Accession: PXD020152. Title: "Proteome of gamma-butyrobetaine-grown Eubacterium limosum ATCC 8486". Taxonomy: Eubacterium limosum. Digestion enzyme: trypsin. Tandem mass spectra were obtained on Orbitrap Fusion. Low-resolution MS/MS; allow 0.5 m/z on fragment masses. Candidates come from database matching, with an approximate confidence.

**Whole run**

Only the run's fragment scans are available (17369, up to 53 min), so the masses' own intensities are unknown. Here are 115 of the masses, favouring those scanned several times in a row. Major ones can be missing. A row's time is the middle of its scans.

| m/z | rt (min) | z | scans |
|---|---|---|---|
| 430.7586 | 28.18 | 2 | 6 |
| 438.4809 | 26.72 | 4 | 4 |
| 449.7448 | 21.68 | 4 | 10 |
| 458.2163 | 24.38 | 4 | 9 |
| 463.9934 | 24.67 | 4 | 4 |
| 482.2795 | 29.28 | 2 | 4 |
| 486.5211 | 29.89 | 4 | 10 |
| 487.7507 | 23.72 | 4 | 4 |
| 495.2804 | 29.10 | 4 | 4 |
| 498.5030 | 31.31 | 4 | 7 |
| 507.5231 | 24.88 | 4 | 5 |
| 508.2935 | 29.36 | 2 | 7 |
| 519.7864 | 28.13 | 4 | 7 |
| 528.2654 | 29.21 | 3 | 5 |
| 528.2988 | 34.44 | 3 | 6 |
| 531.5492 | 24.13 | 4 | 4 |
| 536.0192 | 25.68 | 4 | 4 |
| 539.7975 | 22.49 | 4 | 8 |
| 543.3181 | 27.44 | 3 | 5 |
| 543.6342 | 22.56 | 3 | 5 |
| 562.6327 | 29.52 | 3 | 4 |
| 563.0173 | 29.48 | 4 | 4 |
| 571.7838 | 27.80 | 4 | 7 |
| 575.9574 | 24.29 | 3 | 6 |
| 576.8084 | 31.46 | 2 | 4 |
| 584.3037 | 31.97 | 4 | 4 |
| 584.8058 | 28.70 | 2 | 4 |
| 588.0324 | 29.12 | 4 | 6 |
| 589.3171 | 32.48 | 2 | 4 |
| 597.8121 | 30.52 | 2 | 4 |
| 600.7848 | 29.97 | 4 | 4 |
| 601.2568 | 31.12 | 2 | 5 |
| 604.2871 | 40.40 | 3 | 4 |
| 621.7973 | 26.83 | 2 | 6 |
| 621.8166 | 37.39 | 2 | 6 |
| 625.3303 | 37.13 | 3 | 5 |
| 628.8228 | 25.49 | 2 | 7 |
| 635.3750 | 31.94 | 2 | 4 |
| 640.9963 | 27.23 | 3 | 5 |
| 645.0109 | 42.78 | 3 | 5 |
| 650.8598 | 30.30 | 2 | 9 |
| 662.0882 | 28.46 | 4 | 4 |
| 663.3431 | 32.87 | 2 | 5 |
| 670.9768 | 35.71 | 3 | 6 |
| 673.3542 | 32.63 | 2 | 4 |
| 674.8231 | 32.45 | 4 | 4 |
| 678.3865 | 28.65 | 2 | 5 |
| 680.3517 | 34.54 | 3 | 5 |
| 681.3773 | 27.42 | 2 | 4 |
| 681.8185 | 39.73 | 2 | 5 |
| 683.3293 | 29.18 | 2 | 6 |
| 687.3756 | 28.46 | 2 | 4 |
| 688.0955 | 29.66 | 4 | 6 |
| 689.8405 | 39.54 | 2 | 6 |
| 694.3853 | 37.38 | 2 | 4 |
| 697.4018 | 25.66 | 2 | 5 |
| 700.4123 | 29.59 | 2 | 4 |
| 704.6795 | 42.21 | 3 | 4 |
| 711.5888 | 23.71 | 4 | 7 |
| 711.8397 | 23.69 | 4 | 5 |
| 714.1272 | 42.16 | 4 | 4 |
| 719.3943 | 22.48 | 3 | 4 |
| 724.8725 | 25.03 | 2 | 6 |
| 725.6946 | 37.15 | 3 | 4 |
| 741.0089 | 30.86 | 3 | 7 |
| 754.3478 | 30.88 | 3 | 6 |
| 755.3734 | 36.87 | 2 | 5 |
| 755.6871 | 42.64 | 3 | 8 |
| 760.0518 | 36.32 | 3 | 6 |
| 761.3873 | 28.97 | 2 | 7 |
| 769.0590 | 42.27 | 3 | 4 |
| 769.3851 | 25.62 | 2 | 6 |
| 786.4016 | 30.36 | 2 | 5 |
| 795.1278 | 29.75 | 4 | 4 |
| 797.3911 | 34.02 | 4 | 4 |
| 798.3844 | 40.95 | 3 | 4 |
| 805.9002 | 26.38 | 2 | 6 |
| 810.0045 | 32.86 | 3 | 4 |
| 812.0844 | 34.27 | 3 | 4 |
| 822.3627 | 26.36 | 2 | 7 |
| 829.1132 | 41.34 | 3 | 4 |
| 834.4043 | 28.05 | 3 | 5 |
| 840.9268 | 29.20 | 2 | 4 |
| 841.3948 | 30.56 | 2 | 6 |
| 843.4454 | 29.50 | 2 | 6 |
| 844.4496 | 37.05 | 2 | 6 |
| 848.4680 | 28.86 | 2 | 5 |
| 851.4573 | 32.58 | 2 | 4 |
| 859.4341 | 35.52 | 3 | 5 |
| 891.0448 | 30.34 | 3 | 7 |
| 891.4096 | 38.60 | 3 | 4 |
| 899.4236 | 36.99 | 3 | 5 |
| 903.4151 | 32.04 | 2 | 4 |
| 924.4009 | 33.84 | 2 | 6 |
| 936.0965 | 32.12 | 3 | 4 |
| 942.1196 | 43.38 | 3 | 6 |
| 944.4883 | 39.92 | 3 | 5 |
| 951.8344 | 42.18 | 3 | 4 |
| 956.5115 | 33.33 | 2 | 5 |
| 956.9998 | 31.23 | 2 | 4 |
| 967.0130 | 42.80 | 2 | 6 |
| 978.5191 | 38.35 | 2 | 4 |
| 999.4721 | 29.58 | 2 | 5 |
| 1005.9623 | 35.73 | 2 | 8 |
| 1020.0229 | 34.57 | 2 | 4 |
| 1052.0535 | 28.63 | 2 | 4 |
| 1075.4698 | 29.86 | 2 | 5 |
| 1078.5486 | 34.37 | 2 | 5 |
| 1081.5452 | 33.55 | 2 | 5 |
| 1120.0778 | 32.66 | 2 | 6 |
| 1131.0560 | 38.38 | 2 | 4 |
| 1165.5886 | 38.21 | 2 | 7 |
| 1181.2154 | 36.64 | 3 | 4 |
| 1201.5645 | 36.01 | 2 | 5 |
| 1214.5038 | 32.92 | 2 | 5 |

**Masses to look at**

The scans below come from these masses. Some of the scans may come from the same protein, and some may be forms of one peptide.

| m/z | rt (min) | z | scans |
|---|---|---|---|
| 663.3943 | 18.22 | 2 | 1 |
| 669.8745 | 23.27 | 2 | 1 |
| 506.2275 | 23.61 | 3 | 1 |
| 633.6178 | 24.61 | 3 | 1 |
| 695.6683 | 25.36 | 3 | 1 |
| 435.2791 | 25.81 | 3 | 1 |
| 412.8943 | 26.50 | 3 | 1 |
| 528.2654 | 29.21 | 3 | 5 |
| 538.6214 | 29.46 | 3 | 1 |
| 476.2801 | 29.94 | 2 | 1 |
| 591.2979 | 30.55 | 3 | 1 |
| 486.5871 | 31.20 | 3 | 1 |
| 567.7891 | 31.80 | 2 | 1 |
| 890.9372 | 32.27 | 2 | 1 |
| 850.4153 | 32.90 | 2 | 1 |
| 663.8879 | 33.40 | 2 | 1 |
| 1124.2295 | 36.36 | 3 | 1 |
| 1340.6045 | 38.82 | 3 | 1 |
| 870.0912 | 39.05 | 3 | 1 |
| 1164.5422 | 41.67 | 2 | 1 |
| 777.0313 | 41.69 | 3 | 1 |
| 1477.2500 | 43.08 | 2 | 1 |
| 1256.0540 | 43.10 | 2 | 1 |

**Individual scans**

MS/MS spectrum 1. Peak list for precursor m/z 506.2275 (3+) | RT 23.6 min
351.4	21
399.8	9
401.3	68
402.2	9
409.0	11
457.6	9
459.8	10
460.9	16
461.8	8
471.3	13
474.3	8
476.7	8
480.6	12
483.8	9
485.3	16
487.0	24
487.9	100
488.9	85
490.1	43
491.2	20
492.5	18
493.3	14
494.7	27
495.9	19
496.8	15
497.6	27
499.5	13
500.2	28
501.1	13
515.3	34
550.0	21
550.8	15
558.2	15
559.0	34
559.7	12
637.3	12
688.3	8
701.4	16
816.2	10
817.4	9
Proposed peptide: KDN(deam)GAAEEWNPER
Confidence: 0.90
From: RNA methyltransferase (B2M23_01295, A0AAC9QR84)
Peak identities: 401.3: y(3), 559.0: b(10)^2, 515.3: y(4), 351.4: y(5)^2, 701.4: y(5), 558.2: b(6), 637.3: y(11)^2, 480.6: y(7)^2, 409.0: b(8)^2, 816.2: b(8), 402.2: y(3) isotope

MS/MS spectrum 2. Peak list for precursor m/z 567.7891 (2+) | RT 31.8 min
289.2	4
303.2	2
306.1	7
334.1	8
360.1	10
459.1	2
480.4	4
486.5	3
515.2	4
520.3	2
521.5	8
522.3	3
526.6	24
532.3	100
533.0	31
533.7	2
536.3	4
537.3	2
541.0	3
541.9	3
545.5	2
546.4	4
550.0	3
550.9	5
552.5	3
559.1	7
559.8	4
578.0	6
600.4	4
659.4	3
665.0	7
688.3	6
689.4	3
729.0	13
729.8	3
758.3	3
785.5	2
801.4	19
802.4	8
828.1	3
Proposed peptide: WFLDNVGGAR
Confidence: 0.99
From: ATP:glycerol 3-phosphotransferase (glpK, A0AAC9QXP2)
Peak identities: 801.4: y(8), 360.1: y(4), 802.4: y(8) isotope, 334.1: b(2), 306.1: a(2), 688.3: y(7), 758.3: b(6)-NH3, 659.4: b(5)-NH3, 689.4: y(7) isotope, 303.2: y(3)

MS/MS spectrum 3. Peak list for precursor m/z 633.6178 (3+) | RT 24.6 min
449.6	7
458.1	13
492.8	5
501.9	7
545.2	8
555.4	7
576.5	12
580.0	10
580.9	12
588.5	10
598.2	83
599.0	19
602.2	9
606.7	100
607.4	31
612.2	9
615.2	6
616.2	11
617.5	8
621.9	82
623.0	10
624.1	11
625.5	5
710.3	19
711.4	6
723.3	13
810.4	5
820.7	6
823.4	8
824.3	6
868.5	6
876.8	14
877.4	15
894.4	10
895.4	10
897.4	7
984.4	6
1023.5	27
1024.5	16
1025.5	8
Proposed peptide: VHATSFSNASSSGC(cam)MDIK
Confidence: 0.90
From: ATP:glycerol 3-phosphotransferase (glpK, A0AAC9QXP2)
Peak identities: 876.8: b(17)^2, 723.3: y(6), 458.1: b(9)^2, 576.5: y(11)-H2O^2, 580.0: b(12)-H2O^2, 617.5: b(13)^2, 545.2: b(11)^2, 501.9: b(10)^2, 897.4: y(8), 810.4: y(7)

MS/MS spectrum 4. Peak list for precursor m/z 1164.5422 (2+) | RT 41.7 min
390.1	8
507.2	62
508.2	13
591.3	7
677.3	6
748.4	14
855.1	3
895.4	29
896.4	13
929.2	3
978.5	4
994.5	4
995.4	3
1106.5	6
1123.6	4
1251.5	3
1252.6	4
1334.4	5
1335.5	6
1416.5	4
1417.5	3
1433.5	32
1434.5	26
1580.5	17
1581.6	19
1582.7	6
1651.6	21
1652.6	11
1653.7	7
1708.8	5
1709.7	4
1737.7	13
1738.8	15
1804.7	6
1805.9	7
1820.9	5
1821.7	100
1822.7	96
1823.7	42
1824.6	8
Proposed peptide: IYNAEPEEMQEVFAGIPYEV
Confidence: 0.90
From: Uncharacterized protein (B2M23_12825, A0A0U3FE28)
Peak identities: 1821.7: b(16), 1822.7: b(16) isotope, 507.2: y(4), 1433.5: b(12), 895.4: y(8), 1434.5: b(12) isotope, 1651.6: b(14), 1581.6: b(13) isotope, 1580.5: b(13), 1738.8: y(15) isotope, 748.4: y(7), 1737.7: y(15), 508.2: y(4) isotope, 896.4: y(8) isotope, 1652.6: b(14) isotope, 1805.9: b(16)-NH3 isotope, 591.3: b(5), 1804.7: b(16)-NH3, 677.3: y(6), 1708.8: b(15), 1334.4: b(11), 1123.6: y(10), 994.5: y(9), 1416.5: b(12)-NH3, 1709.7: b(15) isotope, 929.2: b(8)-NH3, 1417.5: b(12)-NH3 isotope, 1251.5: y(11), 995.4: y(9) isotope

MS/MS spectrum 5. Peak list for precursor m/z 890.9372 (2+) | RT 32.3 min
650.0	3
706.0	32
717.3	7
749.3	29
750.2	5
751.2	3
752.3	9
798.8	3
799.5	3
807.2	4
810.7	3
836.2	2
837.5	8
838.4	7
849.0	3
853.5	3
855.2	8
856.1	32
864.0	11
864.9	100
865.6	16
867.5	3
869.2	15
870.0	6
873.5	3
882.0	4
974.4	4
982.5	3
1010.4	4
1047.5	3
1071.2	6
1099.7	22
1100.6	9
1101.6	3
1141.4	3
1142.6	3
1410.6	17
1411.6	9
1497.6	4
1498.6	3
Proposed peptide: AIVSPGDMDMNYQVLK
Confidence: 0.90
From: Sugar-binding domain-containing protein (PTZ04_14505, A0ABT5UR84)
Peak identities: 706.0: y(12)^2, 749.3: y(13)^2, 1410.6: y(12), 1411.6: y(12) isotope, 1010.4: y(8), 882.0: precursor-H2O^2, 1497.6: y(13), 798.8: y(14)^2, 1141.4: y(9), 1498.6: y(13) isotope, 1142.6: y(9) isotope

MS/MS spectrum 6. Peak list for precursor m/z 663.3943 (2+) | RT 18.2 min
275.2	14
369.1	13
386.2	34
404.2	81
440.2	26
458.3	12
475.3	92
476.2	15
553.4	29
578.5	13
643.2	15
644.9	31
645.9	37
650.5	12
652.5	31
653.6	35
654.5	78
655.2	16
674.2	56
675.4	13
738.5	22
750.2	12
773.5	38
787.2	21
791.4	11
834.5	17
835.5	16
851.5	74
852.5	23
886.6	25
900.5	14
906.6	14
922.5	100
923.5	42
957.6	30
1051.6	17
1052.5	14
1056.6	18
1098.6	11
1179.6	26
Proposed peptide: GLVVALNAIAEQK
Confidence: 0.99
From: Large ribosomal subunit protein uL10 (rplJ, A0AAC9W2W3)
Peak identities: 922.5: b(10), 475.3: y(4), 404.2: y(3), 654.5: precursor-H2O^2, 851.5: b(9), 923.5: b(10) isotope, 773.5: y(7), 957.6: y(9), 553.4: b(6), 440.2: b(5), 1179.6: b(12), 886.6: y(8), 852.5: b(9) isotope, 738.5: b(8), 1056.6: y(10), 1051.6: b(11), 834.5: b(9)-NH3, 476.2: y(4) isotope, 275.2: y(2), 1052.5: b(11) isotope, 369.1: b(4), 578.5: y(11)^2, 458.3: y(4)-NH3, 650.5: b(7)-NH3

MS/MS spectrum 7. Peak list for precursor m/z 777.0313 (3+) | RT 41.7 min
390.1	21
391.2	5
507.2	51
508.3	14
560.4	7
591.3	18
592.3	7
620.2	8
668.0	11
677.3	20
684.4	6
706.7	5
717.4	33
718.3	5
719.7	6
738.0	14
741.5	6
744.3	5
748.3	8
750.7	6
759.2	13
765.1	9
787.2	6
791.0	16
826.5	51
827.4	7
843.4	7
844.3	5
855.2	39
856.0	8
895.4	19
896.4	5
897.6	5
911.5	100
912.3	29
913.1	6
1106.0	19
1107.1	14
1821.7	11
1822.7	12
Proposed peptide: IYNAEPEEMQEVFAGIPYEV isolated at M+1
Confidence: 0.90
From: Uncharacterized protein (B2M23_12825, A0A0U3FE28)
Peak identities: 911.5: b(16)^2, 826.5: b(14)^2, 507.2: y(4), 855.2: b(15)^2, 717.4: b(12)^2, 677.3: y(6), 895.4: y(8), 1106.0: b(19)^2, 591.3: b(5), 791.0: b(13)^2, 508.3: y(4) isotope, 1822.7: b(16) isotope, 1821.7: b(16), 668.0: b(11)^2, 748.3: y(7), 620.2: y(5), 592.3: b(5) isotope, 896.4: y(8) isotope, 391.2: b(3)

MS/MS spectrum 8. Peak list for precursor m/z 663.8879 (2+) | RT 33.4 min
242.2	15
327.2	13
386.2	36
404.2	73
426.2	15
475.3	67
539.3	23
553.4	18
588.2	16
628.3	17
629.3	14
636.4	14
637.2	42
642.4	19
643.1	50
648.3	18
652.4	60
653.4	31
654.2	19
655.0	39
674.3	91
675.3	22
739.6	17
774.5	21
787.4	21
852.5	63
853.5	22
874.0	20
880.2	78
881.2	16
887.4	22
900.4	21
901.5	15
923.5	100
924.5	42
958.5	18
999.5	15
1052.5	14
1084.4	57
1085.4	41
Relative to scan 6, this peptide measures about 0.99 Da heavier. The peaks in common include scan 6's b(6), y(3) and y(4).
Proposed peptide: GLVVALN(deam)AIAEQK
Confidence: 0.95
From: Large ribosomal subunit protein uL10 (rplJ, A0AAC9W2W3)
Peak identities: 923.5: b(10), 404.2: y(3), 475.3: y(4), 852.5: b(9), 924.5: b(10) isotope, 655.0: precursor-H2O^2, 853.5: b(9) isotope, 887.4: y(8), 774.5: y(7), 642.4: y(6)-NH3, 958.5: y(9), 553.4: b(6), 588.2: y(5), 242.2: a(3), 1052.5: b(11)

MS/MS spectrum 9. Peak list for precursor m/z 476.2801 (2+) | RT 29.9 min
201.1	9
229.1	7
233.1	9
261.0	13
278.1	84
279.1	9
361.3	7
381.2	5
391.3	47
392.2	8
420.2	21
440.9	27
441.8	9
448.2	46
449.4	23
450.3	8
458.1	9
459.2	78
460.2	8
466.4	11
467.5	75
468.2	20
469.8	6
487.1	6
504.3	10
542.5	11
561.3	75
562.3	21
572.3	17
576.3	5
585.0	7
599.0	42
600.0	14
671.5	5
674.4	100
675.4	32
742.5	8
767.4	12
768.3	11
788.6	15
Proposed peptide: YNILSTIK
Confidence: 0.99
From: Sugar-binding domain-containing protein (PTZ04_14505, A0ABT5UR84)
Peak identities: 674.4: y(6), 278.1: b(2), 561.3: y(5), 467.5: precursor-H2O^2, 391.3: b(3), 448.2: y(4), 675.4: y(6) isotope, 562.3: y(5) isotope, 788.6: y(7), 261.0: b(2)-NH3, 504.3: b(4), 392.2: b(3) isotope, 361.3: y(3), 487.1: b(4)-NH3

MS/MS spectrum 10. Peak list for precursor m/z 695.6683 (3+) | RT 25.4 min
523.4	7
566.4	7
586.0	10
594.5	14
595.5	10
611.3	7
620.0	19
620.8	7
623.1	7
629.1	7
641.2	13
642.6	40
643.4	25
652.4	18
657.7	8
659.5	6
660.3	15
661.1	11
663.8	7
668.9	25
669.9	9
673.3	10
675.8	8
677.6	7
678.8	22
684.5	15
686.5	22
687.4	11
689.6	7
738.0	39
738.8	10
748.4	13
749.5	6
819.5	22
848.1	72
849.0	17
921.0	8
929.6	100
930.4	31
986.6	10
Proposed peptide: LNYGYGNN(deam)GKDTNEGVQIK
Confidence: 0.80
Runners-up: LNYGYGNNGKDTN(deam)EGVQIK - 0.10
From: Cobalamin biosynthesis protein CobQ (B2M23_17725, A0AAC9QX69)
Peak identities, assuming the first: 929.6: y(17)^2, 848.1: y(16)^2, 738.0: y(14)^2, 819.5: y(15)^2, 652.4: y(12)^2, 986.6: y(18)^2, 673.3: y(6), 611.3: b(5), 566.4: y(10)^2

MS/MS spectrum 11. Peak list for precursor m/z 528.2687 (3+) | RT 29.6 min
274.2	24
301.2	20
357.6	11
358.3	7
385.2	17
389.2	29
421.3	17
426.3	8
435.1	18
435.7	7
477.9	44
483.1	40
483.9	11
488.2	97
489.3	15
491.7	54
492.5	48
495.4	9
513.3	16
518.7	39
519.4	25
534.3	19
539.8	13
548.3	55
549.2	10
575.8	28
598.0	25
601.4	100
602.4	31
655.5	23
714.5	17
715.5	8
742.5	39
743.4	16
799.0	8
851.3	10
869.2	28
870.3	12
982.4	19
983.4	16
Proposed peptide: MDEHENILIVDVR
Confidence: 0.99
From: Rhodanese (B2M23_07640, A0AAC9QTJ3)
Peak identities: 601.4: y(5), 488.2: y(4), 548.3: b(9)^2, 491.7: b(8)^2, 602.4: y(5) isotope, 389.2: y(3), 869.2: b(7), 598.0: b(10)^2, 274.2: y(2), 655.5: b(11)^2, 301.2: y(5)^2, 982.4: b(8), 435.1: b(7)^2, 714.5: y(6), 489.3: y(4) isotope, 870.3: b(7) isotope, 357.6: y(6)^2, 851.3: b(7)-H2O, 426.3: b(7)-H2O^2, 715.5: y(6) isotope

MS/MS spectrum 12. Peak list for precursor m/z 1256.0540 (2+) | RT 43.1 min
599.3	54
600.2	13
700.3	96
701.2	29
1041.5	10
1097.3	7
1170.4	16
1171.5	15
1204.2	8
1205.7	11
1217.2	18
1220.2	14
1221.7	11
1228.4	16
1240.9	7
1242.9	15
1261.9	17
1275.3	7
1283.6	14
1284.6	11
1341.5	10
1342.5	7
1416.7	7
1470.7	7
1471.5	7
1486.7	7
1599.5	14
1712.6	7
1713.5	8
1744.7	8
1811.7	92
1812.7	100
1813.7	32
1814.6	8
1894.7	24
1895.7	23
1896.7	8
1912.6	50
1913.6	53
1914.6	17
Proposed peptide: IMDYDEC(cam)VAMLEELVTPEQPE
Confidence: 0.90
From: Alcohol dehydrogenase (B2M23_15170, A0AAC9QWA4)
Peak identities: 1812.7: b(15) isotope, 700.3: y(6), 1811.7: b(15), 599.3: y(5), 1913.6: b(16) isotope, 1912.6: b(16), 701.2: y(6) isotope, 1894.7: b(16)-H2O, 1895.7: b(16)-H2O isotope, 1170.4: y(10), 1228.4: b(10), 1171.5: y(10) isotope, 1599.5: b(13), 1283.6: y(11), 600.2: y(5) isotope, 1284.6: y(11) isotope, 1041.5: y(9), 1341.5: b(11), 1744.7: y(15), 1713.5: b(14) isotope, 1342.5: b(11) isotope, 1471.5: b(12) isotope, 1470.7: b(12), 1097.3: b(9), 1712.6: b(14)

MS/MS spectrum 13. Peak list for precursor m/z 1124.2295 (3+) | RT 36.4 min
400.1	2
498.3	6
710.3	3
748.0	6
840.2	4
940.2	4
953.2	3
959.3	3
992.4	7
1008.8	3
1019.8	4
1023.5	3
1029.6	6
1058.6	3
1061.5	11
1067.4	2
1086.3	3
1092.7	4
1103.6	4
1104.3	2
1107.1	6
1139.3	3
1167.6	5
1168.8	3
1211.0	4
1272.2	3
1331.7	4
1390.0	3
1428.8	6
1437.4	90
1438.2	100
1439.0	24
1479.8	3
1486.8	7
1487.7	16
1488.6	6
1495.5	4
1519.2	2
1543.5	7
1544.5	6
Proposed peptide: DAVLVPLDTIGDEKPEALPDSDQEILVYC(cam)R
Confidence: 0.90
From: Rhodanese (B2M23_07640, A0AAC9QTJ3)
Peak identities: 1437.4: y(25)^2 or b(27)^2, 1486.8: y(26)^2, 1543.5: y(27)^2, 748.0: y(12)^2, 1167.6: y(20)^2, 840.2: y(14)^2, 953.2: y(16)^2, 1139.3: y(19)^2, 710.3: y(5)

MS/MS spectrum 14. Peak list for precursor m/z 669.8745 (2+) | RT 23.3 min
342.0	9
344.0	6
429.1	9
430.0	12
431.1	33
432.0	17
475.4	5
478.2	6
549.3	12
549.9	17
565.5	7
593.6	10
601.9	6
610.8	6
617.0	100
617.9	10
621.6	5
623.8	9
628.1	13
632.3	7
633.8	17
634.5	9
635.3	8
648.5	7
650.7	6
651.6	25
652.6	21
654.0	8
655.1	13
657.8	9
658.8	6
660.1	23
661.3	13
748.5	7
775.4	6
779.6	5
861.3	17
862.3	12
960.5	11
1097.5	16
Proposed peptide: IQHVIAISGGESK
Confidence: 0.99
From: Sugar-binding domain-containing protein (PTZ04_14505, A0ABT5UR84)
Peak identities: 431.1: y(9)^2, 861.3: y(9), 1097.5: y(11), 549.3: y(11)^2, 960.5: y(10), 478.2: b(4), 775.4: b(7)

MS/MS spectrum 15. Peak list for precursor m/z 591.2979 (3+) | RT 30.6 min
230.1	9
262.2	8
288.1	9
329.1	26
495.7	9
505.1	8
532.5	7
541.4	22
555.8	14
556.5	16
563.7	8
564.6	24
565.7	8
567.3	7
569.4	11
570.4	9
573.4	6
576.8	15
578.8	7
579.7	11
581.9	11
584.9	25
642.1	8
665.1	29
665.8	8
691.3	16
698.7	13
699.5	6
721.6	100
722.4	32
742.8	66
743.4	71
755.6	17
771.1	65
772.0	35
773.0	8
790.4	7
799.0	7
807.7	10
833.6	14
Proposed peptide: TGEPLYHALVWQDSR
Confidence: 0.99
From: ATP:glycerol 3-phosphotransferase (glpK, A0AAC9QXP2)
Peak identities: 742.8: y(12)^2, 541.4: b(10)^2, 556.5: y(9)^2, 691.3: y(5), 698.7: b(12)^2, 807.7: y(13)^2, 288.1: b(3), 495.7: y(12)^3, 505.1: y(4), 262.2: y(2), 790.4: y(6)

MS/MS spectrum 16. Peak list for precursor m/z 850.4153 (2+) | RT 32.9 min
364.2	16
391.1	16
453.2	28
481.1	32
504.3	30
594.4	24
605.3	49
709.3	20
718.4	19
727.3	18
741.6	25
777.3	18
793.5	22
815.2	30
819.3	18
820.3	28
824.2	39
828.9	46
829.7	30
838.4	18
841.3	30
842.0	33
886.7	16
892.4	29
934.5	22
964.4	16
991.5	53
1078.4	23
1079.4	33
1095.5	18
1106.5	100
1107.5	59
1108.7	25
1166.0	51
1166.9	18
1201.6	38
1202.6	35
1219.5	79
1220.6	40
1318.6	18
Proposed peptide: MSYVIDGDTLTLTDR
Confidence: 0.99
From: DUF5640 domain-containing protein (B2M23_03295, A0AAC9QRN2)
Peak identities: 1106.5: y(10), 1219.5: y(11), 1107.5: y(10) isotope, 991.5: y(9), 605.3: y(5), 1220.6: y(11) isotope, 481.1: b(4), 504.3: y(4), 841.3: precursor-H2O^2, 453.2: a(4), 741.6: y(13)^2, 594.4: b(5), 934.5: y(8), 709.3: b(6), 718.4: y(6), 1318.6: y(12), 1095.5: b(10), 819.3: y(7), 364.2: b(3)-H2O, 964.4: b(9)-H2O, 391.1: y(3)

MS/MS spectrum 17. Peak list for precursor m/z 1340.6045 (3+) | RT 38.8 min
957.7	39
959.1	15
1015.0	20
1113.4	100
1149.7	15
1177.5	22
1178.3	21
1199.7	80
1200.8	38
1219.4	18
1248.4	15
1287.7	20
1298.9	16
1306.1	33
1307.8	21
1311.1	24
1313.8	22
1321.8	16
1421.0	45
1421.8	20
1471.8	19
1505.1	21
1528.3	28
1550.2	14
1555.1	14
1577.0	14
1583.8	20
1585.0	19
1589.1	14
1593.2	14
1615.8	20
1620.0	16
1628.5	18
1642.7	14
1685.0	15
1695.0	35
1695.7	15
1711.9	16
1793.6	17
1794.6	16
Proposed peptide: C(cam)TLEEMAQNTPFELEPVDWC(cam)PTGYYIDSDVRPGK isolated at M+2
Confidence: 0.45
Runners-up: C(cam)TLEEMAQN(deam)TPFELEPVDWC(cam)PTGYYIDSDVRPGK isolated at M+1 - 0.05; anything else - 0.50
From: RNA methyltransferase (B2M23_01295, A0AAC9QR84), if the peptide is right
Peak identities, assuming the first: 1113.4: y(19)^2, 1421.0: y(24)^2, 957.7: y(16)^2, 1528.3: y(26)^2, 1177.5: y(20)^2, 1015.0: y(17)^2, 1793.6: b(15), 1794.6: b(15) isotope, 1298.9: y(22)^2, 1149.7: y(10)

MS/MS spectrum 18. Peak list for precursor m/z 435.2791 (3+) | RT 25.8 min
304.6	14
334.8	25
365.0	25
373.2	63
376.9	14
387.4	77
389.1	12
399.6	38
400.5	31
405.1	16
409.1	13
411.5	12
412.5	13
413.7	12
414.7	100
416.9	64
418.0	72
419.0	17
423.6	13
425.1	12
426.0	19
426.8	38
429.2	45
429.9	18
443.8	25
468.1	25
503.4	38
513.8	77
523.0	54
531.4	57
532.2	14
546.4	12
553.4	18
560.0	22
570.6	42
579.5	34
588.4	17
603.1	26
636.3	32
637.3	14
Proposed peptide: VLRPGIHLGTLK
Confidence: 0.99
From: RNA methyltransferase (B2M23_01295, A0AAC9QR84)
Peak identities: 387.4: b(7)^2, 418.0: y(4), 531.4: y(5), 523.0: b(10)^2 or b(5), 429.2: precursor-H2O^3, 579.5: b(11)^2, 636.3: b(6), 603.1: y(11)^2, 334.8: y(6)^2, 468.1: y(9)^2, 443.8: b(8)^2, 419.0: y(4) isotope, 532.2: y(5) isotope, 637.3: b(6) isotope, 546.4: y(10)^2

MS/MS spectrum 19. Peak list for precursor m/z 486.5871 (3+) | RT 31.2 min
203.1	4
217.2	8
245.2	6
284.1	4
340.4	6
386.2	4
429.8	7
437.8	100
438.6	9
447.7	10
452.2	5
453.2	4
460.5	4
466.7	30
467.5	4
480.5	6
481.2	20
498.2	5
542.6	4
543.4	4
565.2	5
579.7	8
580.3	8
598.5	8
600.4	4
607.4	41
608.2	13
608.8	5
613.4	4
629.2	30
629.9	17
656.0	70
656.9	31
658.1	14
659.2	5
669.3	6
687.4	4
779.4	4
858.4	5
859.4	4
Proposed peptide: FPEIISLC(cam)DVHK
Confidence: 0.99
From: Alcohol dehydrogenase (B2M23_15170, A0AAC9QWA4)
Peak identities: 437.8: y(11)^3, 656.0: y(11)^2, 607.4: y(10)^2, 481.2: y(4)-NH3 or b(8)^2, 217.2: a(2), 429.8: y(7)^2, 245.2: b(2), 498.2: y(4), 858.4: y(7), 284.1: y(2), 600.4: b(5), 687.4: b(6), 386.2: y(6)^2

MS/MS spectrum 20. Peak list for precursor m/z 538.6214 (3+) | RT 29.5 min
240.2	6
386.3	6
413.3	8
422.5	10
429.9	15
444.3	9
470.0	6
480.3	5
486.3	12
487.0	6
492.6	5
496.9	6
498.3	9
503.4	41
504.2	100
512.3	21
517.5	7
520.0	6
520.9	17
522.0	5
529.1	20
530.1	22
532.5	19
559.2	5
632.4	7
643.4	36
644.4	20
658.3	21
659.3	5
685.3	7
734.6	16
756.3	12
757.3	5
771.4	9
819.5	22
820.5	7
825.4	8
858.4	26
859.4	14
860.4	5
Compared with scan 19, this peptide measures about 156.10 Da heavier. Recurring here: that scan's y(4), y(6)^2, y(7) and y(7)^2. Shifted by that mass: scan 19's b(5) to 756.3 (b(6) here).
Proposed peptide: RFPEIISLC(cam)DVHK
Confidence: 0.99
From: Alcohol dehydrogenase (B2M23_15170, A0AAC9QWA4)
Peak identities: 643.4: b(5), 858.4: y(7), 530.1: b(4), 658.3: y(5), 512.3: b(4)-H2O, 644.4: b(5) isotope, 532.5: precursor-H2O^3, 734.6: b(12)^2, 429.9: y(7)^2, 859.4: y(7) isotope, 756.3: b(6), 486.3: y(8)^2, 422.5: b(7)^2, 771.4: y(6), 498.3: y(4), 825.4: b(7)-H2O, 413.3: b(7)-H2O^2, 386.3: y(6)^2, 659.3: y(5) isotope, 480.3: y(4)-H2O, 757.3: b(6) isotope

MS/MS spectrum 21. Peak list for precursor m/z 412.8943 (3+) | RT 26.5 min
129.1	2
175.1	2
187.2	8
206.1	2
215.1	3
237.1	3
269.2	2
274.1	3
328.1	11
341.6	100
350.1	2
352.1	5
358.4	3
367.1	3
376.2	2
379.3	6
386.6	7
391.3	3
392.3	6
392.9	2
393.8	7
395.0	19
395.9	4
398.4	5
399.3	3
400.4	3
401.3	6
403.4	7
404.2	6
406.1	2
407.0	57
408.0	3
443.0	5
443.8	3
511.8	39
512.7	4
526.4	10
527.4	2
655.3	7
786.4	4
Proposed peptide: TLHVMPFHVR
Confidence: 0.99
From: RNA methyltransferase (B2M23_01295, A0AAC9QR84)
Peak identities: 341.6: y(8)^3, 407.0: precursor-H2O^3, 511.8: y(8)^2, 328.1: y(5)^2, 187.2: a(2), 393.8: y(6)^2, 655.3: y(5), 352.1: b(3), 786.4: y(6), 274.1: y(2), 215.1: b(2), 175.1: y(1)

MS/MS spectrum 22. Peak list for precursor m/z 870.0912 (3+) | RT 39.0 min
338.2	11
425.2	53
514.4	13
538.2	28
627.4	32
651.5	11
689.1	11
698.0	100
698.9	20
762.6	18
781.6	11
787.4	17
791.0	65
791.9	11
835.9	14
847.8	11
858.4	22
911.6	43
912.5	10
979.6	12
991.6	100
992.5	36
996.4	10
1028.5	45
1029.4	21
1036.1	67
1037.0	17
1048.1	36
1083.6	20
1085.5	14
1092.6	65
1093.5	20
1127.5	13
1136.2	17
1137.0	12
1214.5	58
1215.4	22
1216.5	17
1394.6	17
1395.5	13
Proposed peptide: LSELALC(cam)AGLGEPWDSEEILSYR
Confidence: 0.99
From: Alcohol dehydrogenase (B2M23_15170, A0AAC9QWA4)
Peak identities: 991.6: y(17)^2, 698.0: y(11)^2, 1036.1: b(19)^2, 1092.6: b(20)^2, 791.0: y(13)^2, 1214.5: b(12), 425.2: y(3), 1028.5: b(10), 911.6: y(16)^2, 1048.1: y(18)^2, 627.4: b(6), 538.2: y(4), 1215.4: b(12) isotope, 858.4: b(8), 1029.4: b(10) isotope, 1083.6: y(19)^2 or b(20)-H2O^2, 762.6: y(12)^2, 1394.6: y(11), 787.4: b(7), 1136.2: b(21)^2, 1085.5: b(11), 1127.5: b(21)-H2O^2 or b(21)-NH3^2, 514.4: b(5), 1395.5: y(11) isotope, 979.6: b(18)^2, 847.8: y(14)^2, 338.2: y(2), 651.5: y(5), 996.4: y(8)

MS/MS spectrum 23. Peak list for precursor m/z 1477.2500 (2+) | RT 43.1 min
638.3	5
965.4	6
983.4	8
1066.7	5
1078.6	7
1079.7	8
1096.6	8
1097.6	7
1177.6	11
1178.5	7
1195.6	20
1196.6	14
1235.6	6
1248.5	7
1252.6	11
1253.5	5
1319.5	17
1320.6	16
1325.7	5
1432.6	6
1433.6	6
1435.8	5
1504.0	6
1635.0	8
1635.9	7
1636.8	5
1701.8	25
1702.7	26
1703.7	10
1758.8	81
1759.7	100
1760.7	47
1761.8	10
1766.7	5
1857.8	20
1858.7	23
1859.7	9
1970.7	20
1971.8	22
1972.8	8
Proposed peptide: EAGVEGLLDVLVGPTAIAFC(cam)EDDPVAPAK
Confidence: 0.90
From: Large ribosomal subunit protein uL10 (rplJ, A0AAC9W2W3)
Peak identities: 1759.7: y(17) isotope, 1758.8: y(17), 1702.7: y(16) isotope, 1701.8: y(16), 1858.7: y(18) isotope, 1971.8: y(19) isotope, 1195.6: b(12), 1970.7: y(19), 1857.8: y(18), 1319.5: y(12), 1320.6: y(12) isotope, 1196.6: b(12) isotope, 1177.6: b(12)-H2O, 1252.6: b(13), 983.4: b(10), 1096.6: b(11), 1635.0: b(17), 1635.9: b(17) isotope, 1248.5: y(11), 1078.6: b(11)-H2O, 1433.6: b(15)-NH3, 1235.6: b(13)-NH3, 1432.6: y(13), 965.4: b(10)-H2O, 1253.5: b(13) isotope, 638.3: b(7)-H2O

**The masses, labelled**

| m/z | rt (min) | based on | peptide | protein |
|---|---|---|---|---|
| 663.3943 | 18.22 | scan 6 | GLVVALNAIAEQK | rplJ |
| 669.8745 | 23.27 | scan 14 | IQHVIAISGGESK | Sugar-binding domain-containing protein (A0ABT5UR84) |
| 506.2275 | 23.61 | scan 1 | KDN(deam)GAAEEWNPER | RNA methyltransferase (A0AAC9QR84) |
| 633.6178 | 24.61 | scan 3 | VHATSFSNASSSGC(cam)MDIK | glpK |
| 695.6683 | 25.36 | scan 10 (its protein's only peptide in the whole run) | LNYGYGNN(deam)GKDTNEGVQIK (site uncertain) | Cobalamin biosynthesis protein CobQ (A0AAC9QX69) (rests on one peptide) |
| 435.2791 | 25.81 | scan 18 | VLRPGIHLGTLK | RNA methyltransferase (A0AAC9QR84) |
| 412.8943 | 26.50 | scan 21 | TLHVMPFHVR | RNA methyltransferase (A0AAC9QR84) |
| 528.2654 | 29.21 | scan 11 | MDEHENILIVDVR | Rhodanese (A0AAC9QTJ3) |
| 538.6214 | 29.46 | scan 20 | RFPEIISLC(cam)DVHK | Alcohol dehydrogenase (A0AAC9QWA4) |
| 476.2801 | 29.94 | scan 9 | YNILSTIK | Sugar-binding domain-containing protein (A0ABT5UR84) |
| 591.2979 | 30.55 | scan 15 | TGEPLYHALVWQDSR | glpK |
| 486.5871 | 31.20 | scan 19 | FPEIISLC(cam)DVHK | Alcohol dehydrogenase (A0AAC9QWA4) |
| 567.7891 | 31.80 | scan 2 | WFLDNVGGAR | glpK |
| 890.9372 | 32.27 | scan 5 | AIVSPGDMDMNYQVLK | Sugar-binding domain-containing protein (A0ABT5UR84) |
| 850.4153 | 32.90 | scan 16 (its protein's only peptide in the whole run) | MSYVIDGDTLTLTDR | DUF5640 domain-containing protein (A0AAC9QRN2) (rests on one peptide) |
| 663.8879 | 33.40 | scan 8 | GLVVALN(deam)AIAEQK | rplJ |
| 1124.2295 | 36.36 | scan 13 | DAVLVPLDTIGDEKPEALPDSDQEILVYC(cam)R | Rhodanese (A0AAC9QTJ3) |
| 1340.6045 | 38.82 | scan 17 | C(cam)TLEEMAQNTPFELEPVDWC(cam)PTGYYIDSDVRPGK isolated at M+2 (only a guess) | RNA methyltransferase (A0AAC9QR84), if the peptide is right |
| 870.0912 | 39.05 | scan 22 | LSELALC(cam)AGLGEPWDSEEILSYR | Alcohol dehydrogenase (A0AAC9QWA4) |
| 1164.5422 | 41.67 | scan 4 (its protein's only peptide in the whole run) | IYNAEPEEMQEVFAGIPYEV | Uncharacterized protein (A0A0U3FE28) (rests on one peptide) |
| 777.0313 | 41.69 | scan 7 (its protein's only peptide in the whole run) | IYNAEPEEMQEVFAGIPYEV isolated at M+1 | Uncharacterized protein (A0A0U3FE28) (rests on one peptide) |
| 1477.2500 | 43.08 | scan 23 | EAGVEGLLDVLVGPTAIAFC(cam)EDDPVAPAK | rplJ |
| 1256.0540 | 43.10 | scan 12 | IMDYDEC(cam)VAMLEELVTPEQPE | Alcohol dehydrogenase (A0AAC9QWA4) |

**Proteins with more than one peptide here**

- Scans 1, 18 and 21: 3 peptides of RNA methyltransferase (B2M23_01295, A0AAC9QR84). These scans cover residues 190-202, 281-290 and 370-381 of its 462 residues. Scan 17 may belong here too.
- Scans 2, 3 and 15: 3 peptides of ATP:glycerol 3-phosphotransferase (glpK, A0AAC9QXP2). These scans cover residues 92-106, 142-151 and 177-194 of its 493 residues.
- Scans 5, 9 and 14: 3 peptides of Sugar-binding domain-containing protein (PTZ04_14505, A0ABT5UR84). These scans cover residues 44-51, 131-146 and 318-330 of its 362 residues.
- Scans 6, 8 and 23: 2 peptides of Large ribosomal subunit protein uL10 (rplJ, A0AAC9W2W3). These scans cover residues 65-93 and 159-171 of its 175 residues.
- Scans 11 and 13: 2 peptides of Rhodanese (B2M23_07640, A0AAC9QTJ3). These scans cover residues 58-70 and 82-111 of its 145 residues.
- Scans 12, 19, 20 and 22: 4 peptides of Alcohol dehydrogenase (B2M23_15170, A0AAC9QWA4). These scans cover residues 38-50, 317-339 and 385-405 of its 405 residues.